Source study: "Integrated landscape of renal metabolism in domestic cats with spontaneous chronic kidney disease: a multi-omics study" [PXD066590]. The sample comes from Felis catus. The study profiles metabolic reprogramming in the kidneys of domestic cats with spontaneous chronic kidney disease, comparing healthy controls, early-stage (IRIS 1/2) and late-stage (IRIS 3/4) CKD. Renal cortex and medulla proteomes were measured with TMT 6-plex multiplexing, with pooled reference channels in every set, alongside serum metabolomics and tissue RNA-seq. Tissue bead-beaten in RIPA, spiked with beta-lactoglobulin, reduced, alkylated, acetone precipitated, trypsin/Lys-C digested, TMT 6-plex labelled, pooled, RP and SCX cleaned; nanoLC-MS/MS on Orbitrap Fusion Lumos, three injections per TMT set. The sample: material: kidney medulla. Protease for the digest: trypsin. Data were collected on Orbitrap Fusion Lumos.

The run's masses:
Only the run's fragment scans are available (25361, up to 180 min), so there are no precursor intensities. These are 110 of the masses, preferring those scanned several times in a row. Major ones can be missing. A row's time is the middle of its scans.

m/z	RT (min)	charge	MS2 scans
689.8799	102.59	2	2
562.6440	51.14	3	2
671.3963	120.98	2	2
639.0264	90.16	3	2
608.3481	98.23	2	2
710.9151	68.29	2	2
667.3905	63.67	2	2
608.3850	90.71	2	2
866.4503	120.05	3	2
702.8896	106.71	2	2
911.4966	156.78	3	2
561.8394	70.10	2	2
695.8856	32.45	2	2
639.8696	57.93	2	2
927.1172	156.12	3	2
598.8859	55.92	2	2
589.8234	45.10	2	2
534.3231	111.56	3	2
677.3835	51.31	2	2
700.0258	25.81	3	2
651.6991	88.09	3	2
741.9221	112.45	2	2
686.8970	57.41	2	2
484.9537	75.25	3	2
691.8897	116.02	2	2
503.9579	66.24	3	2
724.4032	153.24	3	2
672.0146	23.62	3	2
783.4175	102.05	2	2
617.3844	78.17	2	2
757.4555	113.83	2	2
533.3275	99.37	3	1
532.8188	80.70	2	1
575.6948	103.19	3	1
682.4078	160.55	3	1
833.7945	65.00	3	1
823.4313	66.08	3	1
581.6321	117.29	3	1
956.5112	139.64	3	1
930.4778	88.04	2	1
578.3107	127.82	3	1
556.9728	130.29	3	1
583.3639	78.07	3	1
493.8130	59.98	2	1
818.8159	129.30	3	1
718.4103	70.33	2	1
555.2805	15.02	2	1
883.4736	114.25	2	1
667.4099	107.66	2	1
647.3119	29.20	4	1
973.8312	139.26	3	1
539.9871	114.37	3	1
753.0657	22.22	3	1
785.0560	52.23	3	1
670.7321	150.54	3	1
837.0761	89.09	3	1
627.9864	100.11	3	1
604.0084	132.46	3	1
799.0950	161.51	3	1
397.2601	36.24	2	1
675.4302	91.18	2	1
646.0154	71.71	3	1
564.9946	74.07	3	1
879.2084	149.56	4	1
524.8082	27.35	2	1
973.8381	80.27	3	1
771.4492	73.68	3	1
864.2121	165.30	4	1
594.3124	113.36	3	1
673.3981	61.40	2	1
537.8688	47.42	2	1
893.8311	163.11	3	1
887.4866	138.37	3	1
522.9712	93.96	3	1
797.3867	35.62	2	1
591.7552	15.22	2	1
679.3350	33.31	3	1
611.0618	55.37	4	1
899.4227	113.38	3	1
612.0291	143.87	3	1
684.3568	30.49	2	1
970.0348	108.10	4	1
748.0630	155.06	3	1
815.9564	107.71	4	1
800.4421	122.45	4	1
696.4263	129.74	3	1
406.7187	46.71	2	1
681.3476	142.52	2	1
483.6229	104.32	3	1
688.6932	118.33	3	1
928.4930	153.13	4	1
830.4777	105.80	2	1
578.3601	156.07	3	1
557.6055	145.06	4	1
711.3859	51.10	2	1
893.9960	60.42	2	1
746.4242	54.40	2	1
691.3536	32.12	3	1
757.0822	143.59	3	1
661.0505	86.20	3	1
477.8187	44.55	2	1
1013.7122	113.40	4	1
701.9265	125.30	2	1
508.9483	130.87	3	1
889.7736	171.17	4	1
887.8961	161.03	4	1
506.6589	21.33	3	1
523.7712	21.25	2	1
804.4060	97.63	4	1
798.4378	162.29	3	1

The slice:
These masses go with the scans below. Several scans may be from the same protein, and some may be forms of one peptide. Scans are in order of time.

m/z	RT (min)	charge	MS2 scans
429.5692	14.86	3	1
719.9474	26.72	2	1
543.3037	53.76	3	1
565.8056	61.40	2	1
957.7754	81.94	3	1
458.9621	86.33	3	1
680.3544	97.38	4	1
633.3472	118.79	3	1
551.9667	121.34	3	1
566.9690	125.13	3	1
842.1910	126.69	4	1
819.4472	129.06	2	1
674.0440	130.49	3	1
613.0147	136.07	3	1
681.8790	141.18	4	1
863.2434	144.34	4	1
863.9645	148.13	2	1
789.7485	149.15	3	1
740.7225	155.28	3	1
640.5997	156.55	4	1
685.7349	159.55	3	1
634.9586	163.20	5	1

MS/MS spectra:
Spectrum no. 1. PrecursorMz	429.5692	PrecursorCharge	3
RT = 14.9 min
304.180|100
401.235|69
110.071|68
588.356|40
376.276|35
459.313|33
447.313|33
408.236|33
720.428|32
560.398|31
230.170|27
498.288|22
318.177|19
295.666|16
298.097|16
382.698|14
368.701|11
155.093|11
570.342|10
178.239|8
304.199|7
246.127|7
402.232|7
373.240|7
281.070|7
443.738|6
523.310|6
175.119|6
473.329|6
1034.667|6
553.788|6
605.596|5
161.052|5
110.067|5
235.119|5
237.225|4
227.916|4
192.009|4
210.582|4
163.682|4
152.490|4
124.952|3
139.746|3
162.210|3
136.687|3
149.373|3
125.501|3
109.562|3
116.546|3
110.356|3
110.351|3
Identified fragments: y1 +K(tmt) at 376.276, y2 +M(ox) at 523.310, y5^2 +PHE at 443.738, b2 +(tmt)-GN at 401.235, b3 +P at 498.288, b4^2 +H at 318.177, b5^2 +E at 382.698, y2-CH4SO at 459.313, y3-CH4SO at 588.356, a2 at 373.240, precursor-CH4SO^3 at 408.236, H immonium at 110.071, cleaved tag at 230.170
Candidate: (tmt)-GNPHEM(ox)K(tmt), probability 98%
From: NADH dehydrogenase [ubiquinone] 1 alpha subcomplex subunit 10, mitochondrial (NDUFA10, A0ABI7X5N5)

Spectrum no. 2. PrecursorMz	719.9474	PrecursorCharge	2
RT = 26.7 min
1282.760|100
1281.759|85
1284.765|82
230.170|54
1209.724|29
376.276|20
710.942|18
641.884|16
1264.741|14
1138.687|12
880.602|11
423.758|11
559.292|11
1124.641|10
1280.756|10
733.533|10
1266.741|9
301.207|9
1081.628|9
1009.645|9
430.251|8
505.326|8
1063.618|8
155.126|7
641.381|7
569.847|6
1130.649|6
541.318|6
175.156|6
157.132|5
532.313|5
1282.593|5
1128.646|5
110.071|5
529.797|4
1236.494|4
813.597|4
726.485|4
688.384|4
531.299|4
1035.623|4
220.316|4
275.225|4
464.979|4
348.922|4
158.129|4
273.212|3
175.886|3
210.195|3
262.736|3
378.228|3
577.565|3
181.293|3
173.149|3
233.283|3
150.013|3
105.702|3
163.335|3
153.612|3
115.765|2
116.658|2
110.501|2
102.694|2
Identified fragments: nothing assigned
Candidate: no reliable match

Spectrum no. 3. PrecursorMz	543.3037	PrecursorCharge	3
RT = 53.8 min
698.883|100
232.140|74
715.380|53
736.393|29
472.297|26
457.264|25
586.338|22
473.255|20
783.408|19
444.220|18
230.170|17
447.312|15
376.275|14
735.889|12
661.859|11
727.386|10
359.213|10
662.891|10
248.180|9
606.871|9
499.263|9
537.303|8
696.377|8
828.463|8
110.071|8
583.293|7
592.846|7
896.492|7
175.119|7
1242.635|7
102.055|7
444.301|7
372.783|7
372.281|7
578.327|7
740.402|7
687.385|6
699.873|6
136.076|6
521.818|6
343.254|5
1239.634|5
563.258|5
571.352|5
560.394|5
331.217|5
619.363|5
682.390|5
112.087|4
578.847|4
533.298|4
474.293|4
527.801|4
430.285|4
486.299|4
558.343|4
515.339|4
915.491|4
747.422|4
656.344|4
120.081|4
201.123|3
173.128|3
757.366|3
Identified fragments: y1 +R at 175.119, y2 +G at 232.140, y4 +PD at 444.220, y8^2 at 457.264, y10^2 +LE at 578.327, b3 +(tmt)-GGE at 473.255, b4 +L at 586.338, b5 +E at 715.380, b6 +I at 828.463, b7 +S at 915.491, b9^2 +LR at 592.846, b11^2 +PD at 698.883, y5-NH3 at 583.293, y6-NH3 at 696.377, y7-NH3 at 783.408, y8-NH3 at 896.492, a4 at 558.343, a5 at 687.385, precursor-H2O^3 at 537.303, internal IS-CO at 173.128, internal IS at 201.123, E immonium at 102.055, R-NH3 immonium at 112.087, cleaved tag at 230.170
Candidate: (tmt)-GGELEISLRPDGR, probability 99%
From: Phenazine biosynthesis like protein domain containing (PBLD, A0ABI7ZBV2)

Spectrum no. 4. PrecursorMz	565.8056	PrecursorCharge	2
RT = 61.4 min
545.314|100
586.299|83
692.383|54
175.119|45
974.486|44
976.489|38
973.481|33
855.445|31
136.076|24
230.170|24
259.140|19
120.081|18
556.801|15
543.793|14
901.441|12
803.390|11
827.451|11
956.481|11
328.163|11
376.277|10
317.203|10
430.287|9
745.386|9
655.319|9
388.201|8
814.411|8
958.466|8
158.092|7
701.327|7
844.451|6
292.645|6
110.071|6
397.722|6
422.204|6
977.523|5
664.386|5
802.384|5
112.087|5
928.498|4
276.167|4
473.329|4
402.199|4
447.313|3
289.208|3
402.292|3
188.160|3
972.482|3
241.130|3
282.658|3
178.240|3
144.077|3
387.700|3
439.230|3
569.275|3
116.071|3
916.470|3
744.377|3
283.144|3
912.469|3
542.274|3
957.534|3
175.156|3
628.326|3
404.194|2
Identified fragments: y1 +R at 175.119, y2 +T at 276.167, y3 +Y at 439.230, y4 +F at 586.299, y5 +D at 701.327, y6 +L at 814.411, b1 +(tmt)-S at 317.203, b2 +L at 430.287, b3 +D at 545.314, b4 +F at 692.383, b5 +Y at 855.445, y1-NH3 at 158.092, y2-NH3 at 259.140, y3-NH3 at 422.204, y4-NH3 at 569.275, a1 at 289.208, a2 at 402.292, a4 at 664.386, a5 at 827.451, precursor-H2O^2 at 556.801, R-NH3 immonium at 112.087, F immonium at 120.081, Y immonium at 136.076, cleaved tag at 230.170
Candidate: (tmt)-SLDFYTR, probability 99%
From: Lactoylglutathione lyase (GLO1, A0ABI7ZTD3)

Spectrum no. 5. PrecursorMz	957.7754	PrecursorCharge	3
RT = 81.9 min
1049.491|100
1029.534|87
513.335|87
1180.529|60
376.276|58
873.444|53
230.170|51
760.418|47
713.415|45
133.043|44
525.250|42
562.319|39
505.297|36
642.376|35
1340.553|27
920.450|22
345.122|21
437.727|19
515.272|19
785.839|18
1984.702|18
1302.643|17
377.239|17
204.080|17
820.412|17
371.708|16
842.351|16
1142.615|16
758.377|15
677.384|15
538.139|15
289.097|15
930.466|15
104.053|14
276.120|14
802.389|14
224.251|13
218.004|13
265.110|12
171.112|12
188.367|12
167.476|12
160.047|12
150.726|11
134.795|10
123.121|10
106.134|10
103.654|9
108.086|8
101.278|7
Identified fragments: y1 +K(tmt) at 376.276, y2 +H at 513.335, y3 +E at 642.376, y4 +A at 713.415, y5 +C(cam) at 873.444, y7 +GV at 1029.534, y7^2 at 515.272, y8 +L at 1142.615, y9 +C(cam) at 1302.643, b1 +(tmt)-F at 377.239, b2 +Q at 505.297, b3 +G at 562.319, b5 +PT at 760.418, b6 +C(cam) at 920.450, b7 +E at 1049.491, b8 +M at 1180.529, b9 +C(cam) at 1340.553, internal LG at 171.112, internal C(cam)Q at 289.097, M immonium at 104.053, C(cam) immonium at 133.043, cleaved tag at 230.170
Candidate: (tmt)-FQGPTC(cam)EMC(cam)QTC(cam)LGVC(cam)AEHK(tmt), probability 99%
From: Integrin beta-1 (ITGB1, P53713)

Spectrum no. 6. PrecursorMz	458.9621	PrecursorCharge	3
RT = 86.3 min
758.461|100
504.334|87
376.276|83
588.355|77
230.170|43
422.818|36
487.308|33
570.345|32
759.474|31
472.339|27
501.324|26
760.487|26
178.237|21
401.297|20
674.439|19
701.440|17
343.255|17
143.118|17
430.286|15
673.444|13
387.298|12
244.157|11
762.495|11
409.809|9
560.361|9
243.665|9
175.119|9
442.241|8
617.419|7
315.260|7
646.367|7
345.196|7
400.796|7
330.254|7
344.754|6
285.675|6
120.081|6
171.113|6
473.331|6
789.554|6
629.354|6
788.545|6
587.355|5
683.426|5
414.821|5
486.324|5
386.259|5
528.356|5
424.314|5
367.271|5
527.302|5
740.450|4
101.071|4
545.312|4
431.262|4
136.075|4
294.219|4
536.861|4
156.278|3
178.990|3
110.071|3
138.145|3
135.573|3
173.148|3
Identified fragments: y1 +K(tmt) at 376.276, y2 +Q at 504.334, y3 +L at 617.419, y4 +G at 674.439, b1 +(tmt)-I at 343.255, b2 +S at 430.286, b3 +A at 501.324, b4 +S at 588.355, b5 +L at 701.440, b6 +G at 758.461, y2-H2O at 486.324, y2-NH3 at 487.308, y2-NH3^2 at 244.157, b4-H2O at 570.345, b5-H2O at 683.426, b6-H2O at 740.450, a1 at 315.260, a3 at 473.331, a4 at 560.361, a5 at 673.444, internal LG-CO at 143.118, internal LG at 171.113, Q immonium at 101.071, cleaved tag at 230.170
Candidate: (tmt)-ISASLGLQK(tmt), probability 99%
From: MAC-inhibitory protein (A0ABI7Z3H5)

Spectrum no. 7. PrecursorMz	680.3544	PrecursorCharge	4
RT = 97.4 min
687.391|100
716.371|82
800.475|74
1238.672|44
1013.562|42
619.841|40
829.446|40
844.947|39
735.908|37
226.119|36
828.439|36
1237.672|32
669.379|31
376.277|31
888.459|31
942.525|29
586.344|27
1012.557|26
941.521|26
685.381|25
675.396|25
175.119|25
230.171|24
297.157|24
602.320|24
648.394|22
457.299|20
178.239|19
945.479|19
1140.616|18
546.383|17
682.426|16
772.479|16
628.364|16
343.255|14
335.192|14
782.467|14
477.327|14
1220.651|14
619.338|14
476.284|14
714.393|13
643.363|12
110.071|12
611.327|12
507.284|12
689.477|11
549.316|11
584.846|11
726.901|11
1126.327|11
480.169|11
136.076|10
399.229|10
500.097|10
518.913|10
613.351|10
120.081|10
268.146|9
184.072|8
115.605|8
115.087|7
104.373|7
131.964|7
Identified fragments: y1 +R at 175.119, y6 at 682.426, y11^2 at 584.846, y12^2 +S at 628.364, y13^2 +N at 685.381, y14^2 +T at 735.908, y16^2 +SM at 844.947, y17^2 +S at 888.459, y18^2 +N at 945.479, b1 +(tmt)-L at 343.255, b4 +EED at 716.371, b5 +I at 829.446, y12-NH3^2 at 619.841, y14-H2O^2 at 726.901, cleaved tag at 230.171
Candidate: (tmt)-LEEDINSSMTNSTAASRPPVTLR, probability 99%
From: K Homology domain-containing protein (PCBP1, A0ABI7ZIM8)

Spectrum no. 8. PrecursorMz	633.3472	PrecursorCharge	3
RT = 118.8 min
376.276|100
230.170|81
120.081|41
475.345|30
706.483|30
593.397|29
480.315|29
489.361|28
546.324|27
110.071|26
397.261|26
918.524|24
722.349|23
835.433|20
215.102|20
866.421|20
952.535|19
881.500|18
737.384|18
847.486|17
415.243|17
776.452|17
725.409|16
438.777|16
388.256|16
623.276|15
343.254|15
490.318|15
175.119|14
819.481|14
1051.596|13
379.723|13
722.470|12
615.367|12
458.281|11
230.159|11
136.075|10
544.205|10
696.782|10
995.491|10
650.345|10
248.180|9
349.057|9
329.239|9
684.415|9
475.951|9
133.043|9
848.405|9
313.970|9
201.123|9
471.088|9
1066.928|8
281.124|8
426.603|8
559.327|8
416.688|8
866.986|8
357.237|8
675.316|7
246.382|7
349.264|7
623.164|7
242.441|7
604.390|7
Identified fragments: nothing assigned
Candidate: none found
Seems to contain ions of: (tmt)-LQAFSAAIESC(cam)NK(tmt)/3 at m/z 633.01, with y1 at 376.276, y2 at 490.318, y3 at 650.345, y4 at 737.384, b5 at 776.452, b6 at 847.486, y5 at 866.421, b7 at 918.524

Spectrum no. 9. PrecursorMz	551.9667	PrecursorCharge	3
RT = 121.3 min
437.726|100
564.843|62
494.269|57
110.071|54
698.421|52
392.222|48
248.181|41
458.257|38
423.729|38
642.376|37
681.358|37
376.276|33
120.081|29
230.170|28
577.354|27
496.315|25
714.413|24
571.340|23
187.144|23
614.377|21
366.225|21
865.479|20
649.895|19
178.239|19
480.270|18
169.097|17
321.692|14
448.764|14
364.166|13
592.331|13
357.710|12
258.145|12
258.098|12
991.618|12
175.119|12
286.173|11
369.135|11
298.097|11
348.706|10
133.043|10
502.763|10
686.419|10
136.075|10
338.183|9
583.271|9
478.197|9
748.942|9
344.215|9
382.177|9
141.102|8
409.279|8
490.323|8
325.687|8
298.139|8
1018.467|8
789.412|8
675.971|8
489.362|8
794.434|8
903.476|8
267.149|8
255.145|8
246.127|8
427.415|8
Identified fragments: y1 +R at 175.119, y2 +Y at 338.183, y5 +ELT at 681.358, y6 +L at 794.434, y7 +A at 865.479, b1 +(tmt)-N at 344.215, b2 +N at 458.257, b3 +I at 571.340, b4 +A at 642.376, b5 +M(ox) at 789.412, Y immonium at 136.075, cleaved tag at 230.170
Candidate: (tmt)-NNIAM(ox)ALELTYR, probability 99%
From: ATP synthase subunit b (ATP5PB, A0ABI7Z181)

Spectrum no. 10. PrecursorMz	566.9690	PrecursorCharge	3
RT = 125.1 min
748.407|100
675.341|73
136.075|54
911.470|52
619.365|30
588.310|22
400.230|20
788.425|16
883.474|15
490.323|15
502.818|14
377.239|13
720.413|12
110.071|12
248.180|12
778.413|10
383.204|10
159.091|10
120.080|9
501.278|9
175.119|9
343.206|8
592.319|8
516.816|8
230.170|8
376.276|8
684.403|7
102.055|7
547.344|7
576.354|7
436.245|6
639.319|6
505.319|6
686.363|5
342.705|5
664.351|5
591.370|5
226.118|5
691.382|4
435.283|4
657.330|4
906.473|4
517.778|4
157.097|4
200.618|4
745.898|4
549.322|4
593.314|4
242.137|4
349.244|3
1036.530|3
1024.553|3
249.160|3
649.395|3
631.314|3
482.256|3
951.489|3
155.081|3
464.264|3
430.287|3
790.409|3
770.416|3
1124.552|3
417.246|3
Identified fragments: y1 +R at 175.119, y3 +PQ at 400.230, y3^2 at 200.618, y4 +T at 501.278, y5 +S at 588.310, y6 +S at 675.341, y7 +L at 788.425, y8 +Y at 951.489, b1 +(tmt)-F at 377.239, b2 +L at 490.323, b3 +E at 619.365, b4 +E at 748.407, b5 +Y at 911.470, b6 +L at 1024.553, y3-NH3 at 383.204, y4-H2O^2 at 242.137, y6-H2O at 657.330, y7-H2O at 770.416, a1 at 349.244, a3 at 591.370, a4 at 720.413, a5 at 883.474, internal PQ at 226.118, E immonium at 102.055, F immonium at 120.080, Y immonium at 136.075, cleaved tag at 230.170
Candidate: (tmt)-FLEEYLSSTPQR, probability 99%
From: Dolichyl-diphosphooligosaccharide--protein glycosyltransferase subunit DAD1 (DAD1, A0ABI7YVW9)

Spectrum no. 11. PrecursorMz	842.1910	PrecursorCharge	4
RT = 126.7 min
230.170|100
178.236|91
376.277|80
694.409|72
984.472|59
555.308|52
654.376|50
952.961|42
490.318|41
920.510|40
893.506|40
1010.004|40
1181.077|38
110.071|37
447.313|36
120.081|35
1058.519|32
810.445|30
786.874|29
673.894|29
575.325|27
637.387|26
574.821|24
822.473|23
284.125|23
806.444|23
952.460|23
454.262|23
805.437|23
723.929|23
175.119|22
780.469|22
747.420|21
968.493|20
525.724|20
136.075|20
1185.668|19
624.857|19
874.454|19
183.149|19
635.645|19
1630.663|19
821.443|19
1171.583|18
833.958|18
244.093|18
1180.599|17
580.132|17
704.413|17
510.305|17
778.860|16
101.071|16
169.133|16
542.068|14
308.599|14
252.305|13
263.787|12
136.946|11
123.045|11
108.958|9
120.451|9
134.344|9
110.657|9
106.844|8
Identified fragments: y1 +K(tmt) at 376.277, y2 +N at 490.318, y3 +F at 637.387, y4 +G at 694.409, y5 +Q at 822.473, y6 +A at 893.506, b3 +(tmt)-STH at 555.308, b4 +V at 654.376, b7^2 +PVG at 454.262, b15^2 at 952.460, y5-NH3 at 805.437, b19-NH3^2 at 1171.583, Q immonium at 101.071, H immonium at 110.071, F immonium at 120.081, cleaved tag at 230.170, y5-NH3 isotope at 806.444, b15^2 isotope at 952.961
Candidate: (tmt)-STHVPVGEDQVQHMELVQDLAQGFNK(tmt) as its M+1 isotope, probability 90%
From: tryptophan--tRNA ligase (WARS2, A0ABI7Z8J9)

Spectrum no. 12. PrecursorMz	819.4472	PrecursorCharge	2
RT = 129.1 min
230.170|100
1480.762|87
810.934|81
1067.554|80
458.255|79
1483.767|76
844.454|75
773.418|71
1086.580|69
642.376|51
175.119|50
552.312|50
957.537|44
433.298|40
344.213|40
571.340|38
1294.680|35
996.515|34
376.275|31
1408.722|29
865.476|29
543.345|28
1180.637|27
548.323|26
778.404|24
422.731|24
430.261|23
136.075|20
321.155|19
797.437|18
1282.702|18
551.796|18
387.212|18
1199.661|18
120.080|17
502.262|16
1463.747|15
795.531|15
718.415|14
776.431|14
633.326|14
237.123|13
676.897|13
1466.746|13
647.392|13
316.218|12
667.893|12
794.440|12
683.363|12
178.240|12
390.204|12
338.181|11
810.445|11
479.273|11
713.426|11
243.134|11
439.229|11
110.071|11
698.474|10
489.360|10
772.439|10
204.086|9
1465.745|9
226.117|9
Relative to scan 9, the neutral mass is about 16.00 Da lighter. Recurring here: that scan's b1, b2, b3, b4, y1, y2, y6 and y7. Moved by the same mass: scan 9's b5 to 773.418.
Identified fragments: y1 +R at 175.119, y2 +Y at 338.181, y3 +T at 439.229, y4 +L at 552.312, y6 +LE at 794.440, y7 +A at 865.476, y8 +M at 996.515, y9 +A at 1067.554, y10 +I at 1180.637, y11 +N at 1294.680, b1 +(tmt)-N at 344.213, b2 +N at 458.255, b3 +I at 571.340, b4 +A at 642.376, b5 +M at 773.418, b6 +A at 844.454, b7 +L at 957.537, b8 +E at 1086.580, b9 +L at 1199.661, y2-NH3 at 321.155, y6-H2O at 776.431, b10-H2O at 1282.702, a1 at 316.218, a2 at 430.261, a3 at 543.345, precursor-H2O^2 at 810.445, precursor-NH3^2 at 810.934, internal LE at 243.134, Y immonium at 136.075, cleaved tag at 230.170
Candidate: (tmt)-NNIAMALELTYR, probability 99%
From: ATP synthase subunit b (ATP5PB, A0ABI7Z181)

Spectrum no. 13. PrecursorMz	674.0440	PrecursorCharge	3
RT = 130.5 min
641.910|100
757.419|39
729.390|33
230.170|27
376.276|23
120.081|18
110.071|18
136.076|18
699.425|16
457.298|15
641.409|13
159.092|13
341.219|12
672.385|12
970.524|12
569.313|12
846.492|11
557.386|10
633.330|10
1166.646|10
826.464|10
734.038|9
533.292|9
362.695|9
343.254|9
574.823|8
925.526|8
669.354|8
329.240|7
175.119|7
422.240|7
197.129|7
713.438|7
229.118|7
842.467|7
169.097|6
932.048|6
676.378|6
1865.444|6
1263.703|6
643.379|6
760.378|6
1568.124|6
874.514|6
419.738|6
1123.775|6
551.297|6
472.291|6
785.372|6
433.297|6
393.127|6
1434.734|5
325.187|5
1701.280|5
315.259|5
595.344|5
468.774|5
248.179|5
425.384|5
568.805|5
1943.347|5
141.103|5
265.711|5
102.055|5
Identified fragments: y1 +R at 175.119, y7 at 729.390, y8 +L at 842.467, y9 +Q at 970.524, y11 +PV at 1166.646, y12 +P at 1263.703, b1 +(tmt)-V at 329.240, b2 +Q at 457.298, b3 +W at 643.379, b4 +N at 757.419, y11-H2O^2 at 574.823, internal PVQ at 325.187, internal VQL at 341.219, internal PPVQ at 422.240, E immonium at 102.055, W immonium at 159.092, cleaved tag at 230.170
Candidate: (tmt)-VQWNPPVQLPASEGLR, probability 99%
From: Microtubule associated protein 1S (MAP1S, A0ABI8ASN9)

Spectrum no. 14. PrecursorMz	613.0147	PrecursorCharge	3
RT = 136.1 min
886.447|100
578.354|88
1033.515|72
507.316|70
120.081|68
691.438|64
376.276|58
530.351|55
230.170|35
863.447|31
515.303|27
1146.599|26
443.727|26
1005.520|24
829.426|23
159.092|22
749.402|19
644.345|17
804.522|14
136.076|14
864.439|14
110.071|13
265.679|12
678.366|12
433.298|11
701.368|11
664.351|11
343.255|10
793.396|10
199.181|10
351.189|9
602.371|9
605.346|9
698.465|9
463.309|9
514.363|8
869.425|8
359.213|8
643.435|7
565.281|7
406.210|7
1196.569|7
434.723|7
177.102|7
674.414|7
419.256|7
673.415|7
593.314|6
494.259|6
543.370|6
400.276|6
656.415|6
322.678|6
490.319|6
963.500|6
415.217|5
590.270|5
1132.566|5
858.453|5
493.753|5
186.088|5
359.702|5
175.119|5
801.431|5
Identified fragments: y1 +K(tmt) at 376.276, y2 +M at 507.316, y3 +A at 578.354, y4 +I at 691.438, y5 +I at 804.522, b1 +(tmt)-I at 343.255, b2 +G at 400.276, b3 +D at 515.303, b4 +E at 644.345, b5 +G at 701.368, b6 +Q at 829.426, b7 +G at 886.447, b8 +F at 1033.515, b9 +I at 1146.599, y4-NH3 at 674.414, b7-NH3 at 869.425, a6 at 801.431, a7 at 858.453, a8 at 1005.520, internal GQ at 186.088, F immonium at 120.081, cleaved tag at 230.170
Candidate: (tmt)-IGDEGQGFIIAMK(tmt), probability 99%
From: Acyl-CoA dehydrogenase family member 8 (ACAD8, A0ABI7XAX1)

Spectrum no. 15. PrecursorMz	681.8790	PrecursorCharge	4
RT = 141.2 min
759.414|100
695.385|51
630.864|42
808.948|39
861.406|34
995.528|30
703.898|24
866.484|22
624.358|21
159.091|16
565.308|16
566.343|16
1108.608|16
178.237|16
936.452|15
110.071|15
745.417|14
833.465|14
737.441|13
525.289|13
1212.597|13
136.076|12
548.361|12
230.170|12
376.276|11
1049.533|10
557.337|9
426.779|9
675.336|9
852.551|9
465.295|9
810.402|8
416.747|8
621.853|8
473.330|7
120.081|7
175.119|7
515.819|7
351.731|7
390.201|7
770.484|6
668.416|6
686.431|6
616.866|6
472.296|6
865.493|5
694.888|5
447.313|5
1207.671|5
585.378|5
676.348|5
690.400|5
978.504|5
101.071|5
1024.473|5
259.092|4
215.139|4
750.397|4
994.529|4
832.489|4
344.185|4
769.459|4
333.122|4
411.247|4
Identified fragments: y1 +R at 175.119, y3 +HV at 411.247, y4 +N at 525.289, y5 +V at 624.358, y6 +I at 737.441, y7 +E at 866.484, y8 +E at 995.528, y9 +L at 1108.608, y10 +V at 1207.671, b2^2 +(tmt)-K(tmt)D at 351.731, b4^2 +IN at 465.295, b5^2 +T at 515.819, b6^2 +T at 566.343, b7^2 +E at 630.864, b8^2 +E at 695.385, b9^2 +Q at 759.414, b10^2 +V at 808.948, b11^2 +L at 865.493, b13^2 +EE at 994.529, y8-NH3 at 978.504, b6-H2O^2 at 557.337, b7-H2O^2 at 621.853, internal EE at 259.092, Q immonium at 101.071, H immonium at 110.071, cleaved tag at 230.170
Candidate: (tmt)-K(tmt)DINTTEEQVLEEIVNHVR, probability 99%
From: Acyl-CoA synthetase short-chain family member 3, mitochondrial (ACSS3, A0ABI7XHX6)

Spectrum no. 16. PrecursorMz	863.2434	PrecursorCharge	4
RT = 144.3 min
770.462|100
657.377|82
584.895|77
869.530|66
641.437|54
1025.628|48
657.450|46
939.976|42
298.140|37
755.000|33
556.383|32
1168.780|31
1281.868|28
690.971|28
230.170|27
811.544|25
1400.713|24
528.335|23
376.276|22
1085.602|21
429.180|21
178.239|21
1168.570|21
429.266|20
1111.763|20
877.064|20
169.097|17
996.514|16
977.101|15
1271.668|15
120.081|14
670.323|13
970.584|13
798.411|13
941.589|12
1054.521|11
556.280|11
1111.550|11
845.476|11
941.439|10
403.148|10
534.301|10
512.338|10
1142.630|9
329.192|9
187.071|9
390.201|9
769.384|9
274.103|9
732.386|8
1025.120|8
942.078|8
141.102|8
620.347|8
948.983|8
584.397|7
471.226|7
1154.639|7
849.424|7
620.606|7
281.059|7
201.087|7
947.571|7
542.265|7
Identified fragments: y1 +K(tmt) at 376.276, y4 +PAL at 657.450, y6 +PK(tmt) at 1111.763, y6^2 at 556.383, y7 +G at 1168.780, y7^2 at 584.895, y8 +L at 1281.868, y8^2 at 641.437, y9^2 +V at 690.971, y10^2 +Q at 755.000, y11^2 +I at 811.544, y12^2 +M at 877.064, y13^2 +E at 941.589, y14^2 +A at 977.101, y15^2 +P at 1025.628, b2 +(tmt)-AQ at 429.266, b3 +V at 528.335, b4 +E at 657.377, b5 +I at 770.462, b6 +V at 869.530, b7 +T at 970.584, b8 +D at 1085.602, b9 +G at 1142.630, b10 +E at 1271.668, b11 +E at 1400.713, internal PA-CO at 141.102, internal PA at 169.097, internal GE at 187.071, internal AE at 201.087, internal TDG at 274.103, internal EPA at 298.140, internal TDGE at 403.148, internal PAEM at 429.180, internal GPK(tmt) at 512.338, internal PAEMI at 542.265, internal PAEMIQ at 670.323, cleaved tag at 230.170
Candidate: (tmt)-AQVEIVTDGEEPAEMIQVLGPK(tmt)PALK(tmt), probability 99%
From: Gelsolin-like domain-containing protein (CAPG, A0ABI7W0S4)

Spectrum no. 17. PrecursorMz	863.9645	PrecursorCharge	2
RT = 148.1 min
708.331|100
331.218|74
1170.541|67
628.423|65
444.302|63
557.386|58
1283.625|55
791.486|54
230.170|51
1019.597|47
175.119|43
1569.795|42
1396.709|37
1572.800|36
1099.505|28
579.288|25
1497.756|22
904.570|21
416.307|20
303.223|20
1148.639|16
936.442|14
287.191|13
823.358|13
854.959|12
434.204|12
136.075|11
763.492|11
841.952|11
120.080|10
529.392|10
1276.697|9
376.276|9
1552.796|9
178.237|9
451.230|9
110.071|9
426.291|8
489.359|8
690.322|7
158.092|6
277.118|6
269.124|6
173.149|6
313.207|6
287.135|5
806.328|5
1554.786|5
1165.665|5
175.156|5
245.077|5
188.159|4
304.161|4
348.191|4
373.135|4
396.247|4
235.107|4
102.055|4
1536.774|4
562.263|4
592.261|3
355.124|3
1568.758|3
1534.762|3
Identified fragments: y1 +R at 175.119, y2 +E at 304.161, y3 +F at 451.230, y4 +Q at 579.288, y5 +E at 708.331, y6 +D at 823.358, y7 +I at 936.442, y8 +Y at 1099.505, y9 +A at 1170.541, y10 +I at 1283.625, y11 +I at 1396.709, b1 +(tmt)-T at 331.218, b2 +I at 444.302, b3 +I at 557.386, b4 +A at 628.423, b5 +Y at 791.486, b6 +I at 904.570, b7 +D at 1019.597, b8 +E at 1148.639, b9 +Q at 1276.697, b11 +FE at 1552.796, y1-NH3 at 158.092, y2-NH3 at 287.135, y3-NH3 at 434.204, y4-NH3 at 562.263, y5-H2O at 690.322, y6-NH3 at 806.328, b2-H2O at 426.291, a1 at 303.223, a2 at 416.307, a3 at 529.392, a5 at 763.492, precursor-H2O^2 at 854.959, internal AY at 235.107, internal DE at 245.077, internal FE at 277.118, internal IAY at 348.191, internal DEQ-H2O at 355.124, internal DEQ at 373.135, E immonium at 102.055, F immonium at 120.080, Y immonium at 136.075, cleaved tag at 230.170
Candidate: (tmt)-TIIAYIDEQFER, probability 99%
From: Septin (SEPTIN2, A0ABI7XG04)

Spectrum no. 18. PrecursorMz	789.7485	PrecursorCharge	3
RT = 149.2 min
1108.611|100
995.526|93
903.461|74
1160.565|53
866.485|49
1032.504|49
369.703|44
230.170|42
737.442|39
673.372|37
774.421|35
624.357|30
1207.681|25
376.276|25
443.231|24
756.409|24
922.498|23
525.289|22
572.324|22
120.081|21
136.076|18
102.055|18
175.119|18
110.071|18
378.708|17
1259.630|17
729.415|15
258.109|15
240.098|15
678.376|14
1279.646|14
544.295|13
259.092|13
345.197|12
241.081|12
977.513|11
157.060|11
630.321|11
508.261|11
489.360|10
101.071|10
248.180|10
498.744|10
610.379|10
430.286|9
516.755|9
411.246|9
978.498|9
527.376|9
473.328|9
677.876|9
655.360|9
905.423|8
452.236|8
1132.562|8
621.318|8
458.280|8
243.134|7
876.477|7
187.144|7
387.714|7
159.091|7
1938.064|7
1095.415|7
Against scan 15, the neutral mass is about 357.26 Da lighter. Shared peaks include that scan's y3, y4, y5, y6, y7, y8, y9 and y10.
Identified fragments: y1 +R at 175.119, y3 +HV at 411.246, y4 +N at 525.289, y5 +V at 624.357, y6 +I at 737.442, y7 +E at 866.485, y8 +E at 995.526, y9 +L at 1108.611, y10 +V at 1207.681, b1 +(tmt)-D at 345.197, b2 +I at 458.280, b3 +N at 572.324, b4 +T at 673.372, b5 +T at 774.421, b6 +E at 903.461, b7 +E at 1032.504, b8 +Q at 1160.565, b9 +V at 1259.630, y4-NH3 at 508.261, y8-H2O at 977.513, y8-NH3 at 978.498, b4-H2O at 655.360, b5-H2O at 756.409, a2 at 430.286, a8 at 1132.562, internal EQ-H2O at 240.098, internal EE-H2O at 241.081, internal LE at 243.134, internal EQ at 258.109, internal EE at 259.092, Q immonium at 101.071, E immonium at 102.055, H immonium at 110.071, cleaved tag at 230.170
Candidate: (tmt)-DINTTEEQVLEEIVNHVR, probability 99%
From: Acyl-CoA synthetase short-chain family member 3, mitochondrial (ACSS3, A0ABI7XHX6)

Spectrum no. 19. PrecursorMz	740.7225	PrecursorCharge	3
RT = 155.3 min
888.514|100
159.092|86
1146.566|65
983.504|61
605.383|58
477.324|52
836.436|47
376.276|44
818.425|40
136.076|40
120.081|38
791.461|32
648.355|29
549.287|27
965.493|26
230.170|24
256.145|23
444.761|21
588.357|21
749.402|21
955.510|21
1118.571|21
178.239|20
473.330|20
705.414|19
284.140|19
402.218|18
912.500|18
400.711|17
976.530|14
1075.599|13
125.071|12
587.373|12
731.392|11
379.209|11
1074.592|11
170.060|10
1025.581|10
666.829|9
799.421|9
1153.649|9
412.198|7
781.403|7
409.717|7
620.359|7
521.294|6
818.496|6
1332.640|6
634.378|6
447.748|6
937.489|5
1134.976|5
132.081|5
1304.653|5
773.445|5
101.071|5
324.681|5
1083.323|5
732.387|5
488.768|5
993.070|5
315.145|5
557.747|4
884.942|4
Identified fragments: y1 +K(tmt) at 376.276, y2 +T at 477.324, y3 +Q at 605.383, y4 +W at 791.461, y5 +P at 888.514, y5^2 at 444.761, y6 +W at 1074.592, b2 +(tmt)-GD at 402.218, b3 +F at 549.287, b4 +V at 648.355, b5 +T at 749.402, b6 +S at 836.436, b7 +F at 983.504, b8 +Y at 1146.566, b9 +W at 1332.640, y3-H2O at 587.373, y3-NH3 at 588.357, y4-H2O at 773.445, b5-H2O at 731.392, b6-H2O at 818.425, b7-H2O at 965.493, a3 at 521.294, a4 at 620.359, a7 at 955.510, a8 at 1118.571, a9 at 1304.653, internal WP-CO at 256.145, internal WP at 284.140, internal WQ at 315.145, internal PWQ at 412.198, Q immonium at 101.071, F immonium at 120.081, Y immonium at 136.076, W immonium at 159.092, cleaved tag at 230.170, y6 isotope at 1075.599
Candidate: (tmt)-GDFVTSFYWPWQTK(tmt), probability 99%
From: Prostaglandin reductase 2 (PTGR2, A0ABI8A830)

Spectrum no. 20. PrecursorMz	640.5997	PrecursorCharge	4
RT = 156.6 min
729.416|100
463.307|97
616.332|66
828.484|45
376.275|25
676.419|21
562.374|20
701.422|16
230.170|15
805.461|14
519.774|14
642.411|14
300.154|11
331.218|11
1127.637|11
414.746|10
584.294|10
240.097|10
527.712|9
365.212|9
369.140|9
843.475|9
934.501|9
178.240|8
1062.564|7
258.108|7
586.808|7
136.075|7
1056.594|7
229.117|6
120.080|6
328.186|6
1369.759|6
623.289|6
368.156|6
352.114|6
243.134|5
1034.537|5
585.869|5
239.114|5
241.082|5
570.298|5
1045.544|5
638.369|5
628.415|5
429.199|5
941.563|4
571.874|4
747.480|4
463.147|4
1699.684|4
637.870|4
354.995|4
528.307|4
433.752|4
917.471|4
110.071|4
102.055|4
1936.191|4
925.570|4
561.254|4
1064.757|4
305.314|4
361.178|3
Identified fragments: y1 +K(tmt) at 376.275, y2 +S at 463.307, y3 +V at 562.374, y4 +N at 676.419, y5 +E at 805.461, y6 +E at 934.501, y7 +Q at 1062.564, b1 +(tmt)-T at 331.218, b4 +PMG at 616.332, b5 +I at 729.416, b6 +V at 828.484, b7 +L at 941.563, b8 +D at 1056.594, b9 +A at 1127.637, b11 +LE at 1369.759, y6-NH3 at 917.471, y7-NH3 at 1045.544, y8-H2O^2 at 586.808, a5 at 701.422, internal LD at 229.117, internal EQ-H2O at 240.097, internal LE at 243.134, internal EQ at 258.108, internal LDA at 300.154, internal VLD at 328.186, internal DALE at 429.199, E immonium at 102.055, cleaved tag at 230.170
Candidate: (tmt)-TPMGIVLDALEQQEENVSK(tmt), probability 99%
From: PRA1 family protein (ARL6IP5, A0ABI7W5B2)

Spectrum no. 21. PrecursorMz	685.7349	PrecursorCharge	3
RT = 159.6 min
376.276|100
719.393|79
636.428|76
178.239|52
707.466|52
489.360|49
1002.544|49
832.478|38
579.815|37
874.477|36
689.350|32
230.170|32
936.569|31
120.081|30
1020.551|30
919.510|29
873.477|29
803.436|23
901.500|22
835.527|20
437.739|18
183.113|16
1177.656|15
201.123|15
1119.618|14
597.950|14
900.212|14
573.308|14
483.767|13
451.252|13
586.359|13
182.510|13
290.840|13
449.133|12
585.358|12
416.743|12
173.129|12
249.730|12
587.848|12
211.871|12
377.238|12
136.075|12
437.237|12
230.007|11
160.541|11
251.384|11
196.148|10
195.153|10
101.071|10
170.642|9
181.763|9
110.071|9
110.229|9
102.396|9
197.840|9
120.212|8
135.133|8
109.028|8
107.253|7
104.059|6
Identified fragments: y1 +K(tmt) at 376.276, y2 +L at 489.360, y3 +F at 636.428, y4 +A at 707.466, y5 +Q at 835.527, y6 +T at 936.569, b1 +(tmt)-F at 377.238, b4 +NLD at 719.393, b5 +L at 832.478, b6 +S at 919.510, b7 +T at 1020.551, b8 +V at 1119.618, b3-H2O at 586.359, b6-H2O at 901.500, b7-H2O at 1002.544, internal LS-CO at 173.129, internal LS-H2O at 183.113, internal LS at 201.123, Q immonium at 101.071, F immonium at 120.081, cleaved tag at 230.170
Candidate: (tmt)-FNLDLSTVTQAFLK(tmt), probability 99%
From: Telomeric repeat-binding factor 2-interacting protein 1 (TERF2IP, A0ABI7W8C4)

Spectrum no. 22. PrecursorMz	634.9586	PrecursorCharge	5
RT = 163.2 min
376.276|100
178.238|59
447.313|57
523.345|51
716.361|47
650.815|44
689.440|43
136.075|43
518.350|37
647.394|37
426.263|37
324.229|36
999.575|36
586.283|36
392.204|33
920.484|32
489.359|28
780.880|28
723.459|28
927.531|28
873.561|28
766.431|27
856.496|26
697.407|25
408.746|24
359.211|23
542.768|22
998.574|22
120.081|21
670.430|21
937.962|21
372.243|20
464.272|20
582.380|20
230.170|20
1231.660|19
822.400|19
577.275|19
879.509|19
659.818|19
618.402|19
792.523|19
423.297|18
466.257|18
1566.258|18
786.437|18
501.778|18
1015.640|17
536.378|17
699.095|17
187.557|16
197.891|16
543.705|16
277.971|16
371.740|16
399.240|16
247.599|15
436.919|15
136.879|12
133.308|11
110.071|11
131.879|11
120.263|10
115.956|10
Identified fragments: y1 +K(tmt) at 376.276, y2 +A at 447.313, y3 +A at 518.350, y4 +E at 647.394, y6 +LI at 873.561, b5^2 at 392.204, b8^2 +VSD at 542.768, b9^2 +S at 586.283, b10^2 +F at 659.818, b11^2 +L at 716.361, b12^2 +E at 780.880, b15^2 +TNV at 937.962, y5-H2O^2 at 371.740, b9-H2O^2 at 577.275, b10-H2O^2 at 650.815, b13-H2O^2 at 822.400, internal PLL at 324.229, internal VPLL at 423.297, internal PLLVL at 536.378, H immonium at 110.071, F immonium at 120.081, cleaved tag at 230.170, y5-H2O^2 isotope at 372.243
Candidate: (tmt)-AVMDHVSDSFLETNVPLLVLIEAAK(tmt) as its M+1 isotope, probability 99%
From: Catenin alpha 1 (CTNNA1, A0ABI7ZCV9)

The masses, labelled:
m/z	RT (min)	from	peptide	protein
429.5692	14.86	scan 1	(tmt)-GNPHEM(ox)K(tmt)	NDUFA10
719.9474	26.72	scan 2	unlabelled	-
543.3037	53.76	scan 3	(tmt)-GGELEISLRPDGR	PBLD
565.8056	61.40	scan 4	(tmt)-SLDFYTR	GLO1
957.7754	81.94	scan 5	(tmt)-FQGPTC(cam)EMC(cam)QTC(cam)LGVC(cam)AEHK(tmt)	ITGB1
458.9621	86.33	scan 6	(tmt)-ISASLGLQK(tmt)	MAC-inhibitory protein (A0ABI7Z3H5)
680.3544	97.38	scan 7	(tmt)-LEEDINSSMTNSTAASRPPVTLR	PCBP1
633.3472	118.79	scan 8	unlabelled	-
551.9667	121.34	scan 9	(tmt)-NNIAM(ox)ALELTYR	ATP5PB
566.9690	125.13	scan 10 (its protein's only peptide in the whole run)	(tmt)-FLEEYLSSTPQR	DAD1 (rests on one peptide)
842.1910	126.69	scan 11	(tmt)-STHVPVGEDQVQHMELVQDLAQGFNK(tmt) as its M+1 isotope	WARS2
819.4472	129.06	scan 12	(tmt)-NNIAMALELTYR	ATP5PB
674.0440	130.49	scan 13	(tmt)-VQWNPPVQLPASEGLR	MAP1S
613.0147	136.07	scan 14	(tmt)-IGDEGQGFIIAMK(tmt)	ACAD8
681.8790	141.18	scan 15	(tmt)-K(tmt)DINTTEEQVLEEIVNHVR	ACSS3
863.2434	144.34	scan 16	(tmt)-AQVEIVTDGEEPAEMIQVLGPK(tmt)PALK(tmt)	CAPG
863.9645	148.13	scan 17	(tmt)-TIIAYIDEQFER	SEPTIN2
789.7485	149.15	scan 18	(tmt)-DINTTEEQVLEEIVNHVR	ACSS3
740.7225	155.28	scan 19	(tmt)-GDFVTSFYWPWQTK(tmt)	PTGR2
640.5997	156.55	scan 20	(tmt)-TPMGIVLDALEQQEENVSK(tmt)	ARL6IP5
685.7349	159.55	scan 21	(tmt)-FNLDLSTVTQAFLK(tmt)	TERF2IP
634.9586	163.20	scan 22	(tmt)-AVMDHVSDSFLETNVPLLVLIEAAK(tmt) as its M+1 isotope	CTNNA1

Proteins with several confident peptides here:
- Scans 15 and 18: 2 peptides of Acyl-CoA synthetase short-chain family member 3, mitochondrial (ACSS3, A0ABI7XHX6). These scans cover residues 703-721 of its 854 residues.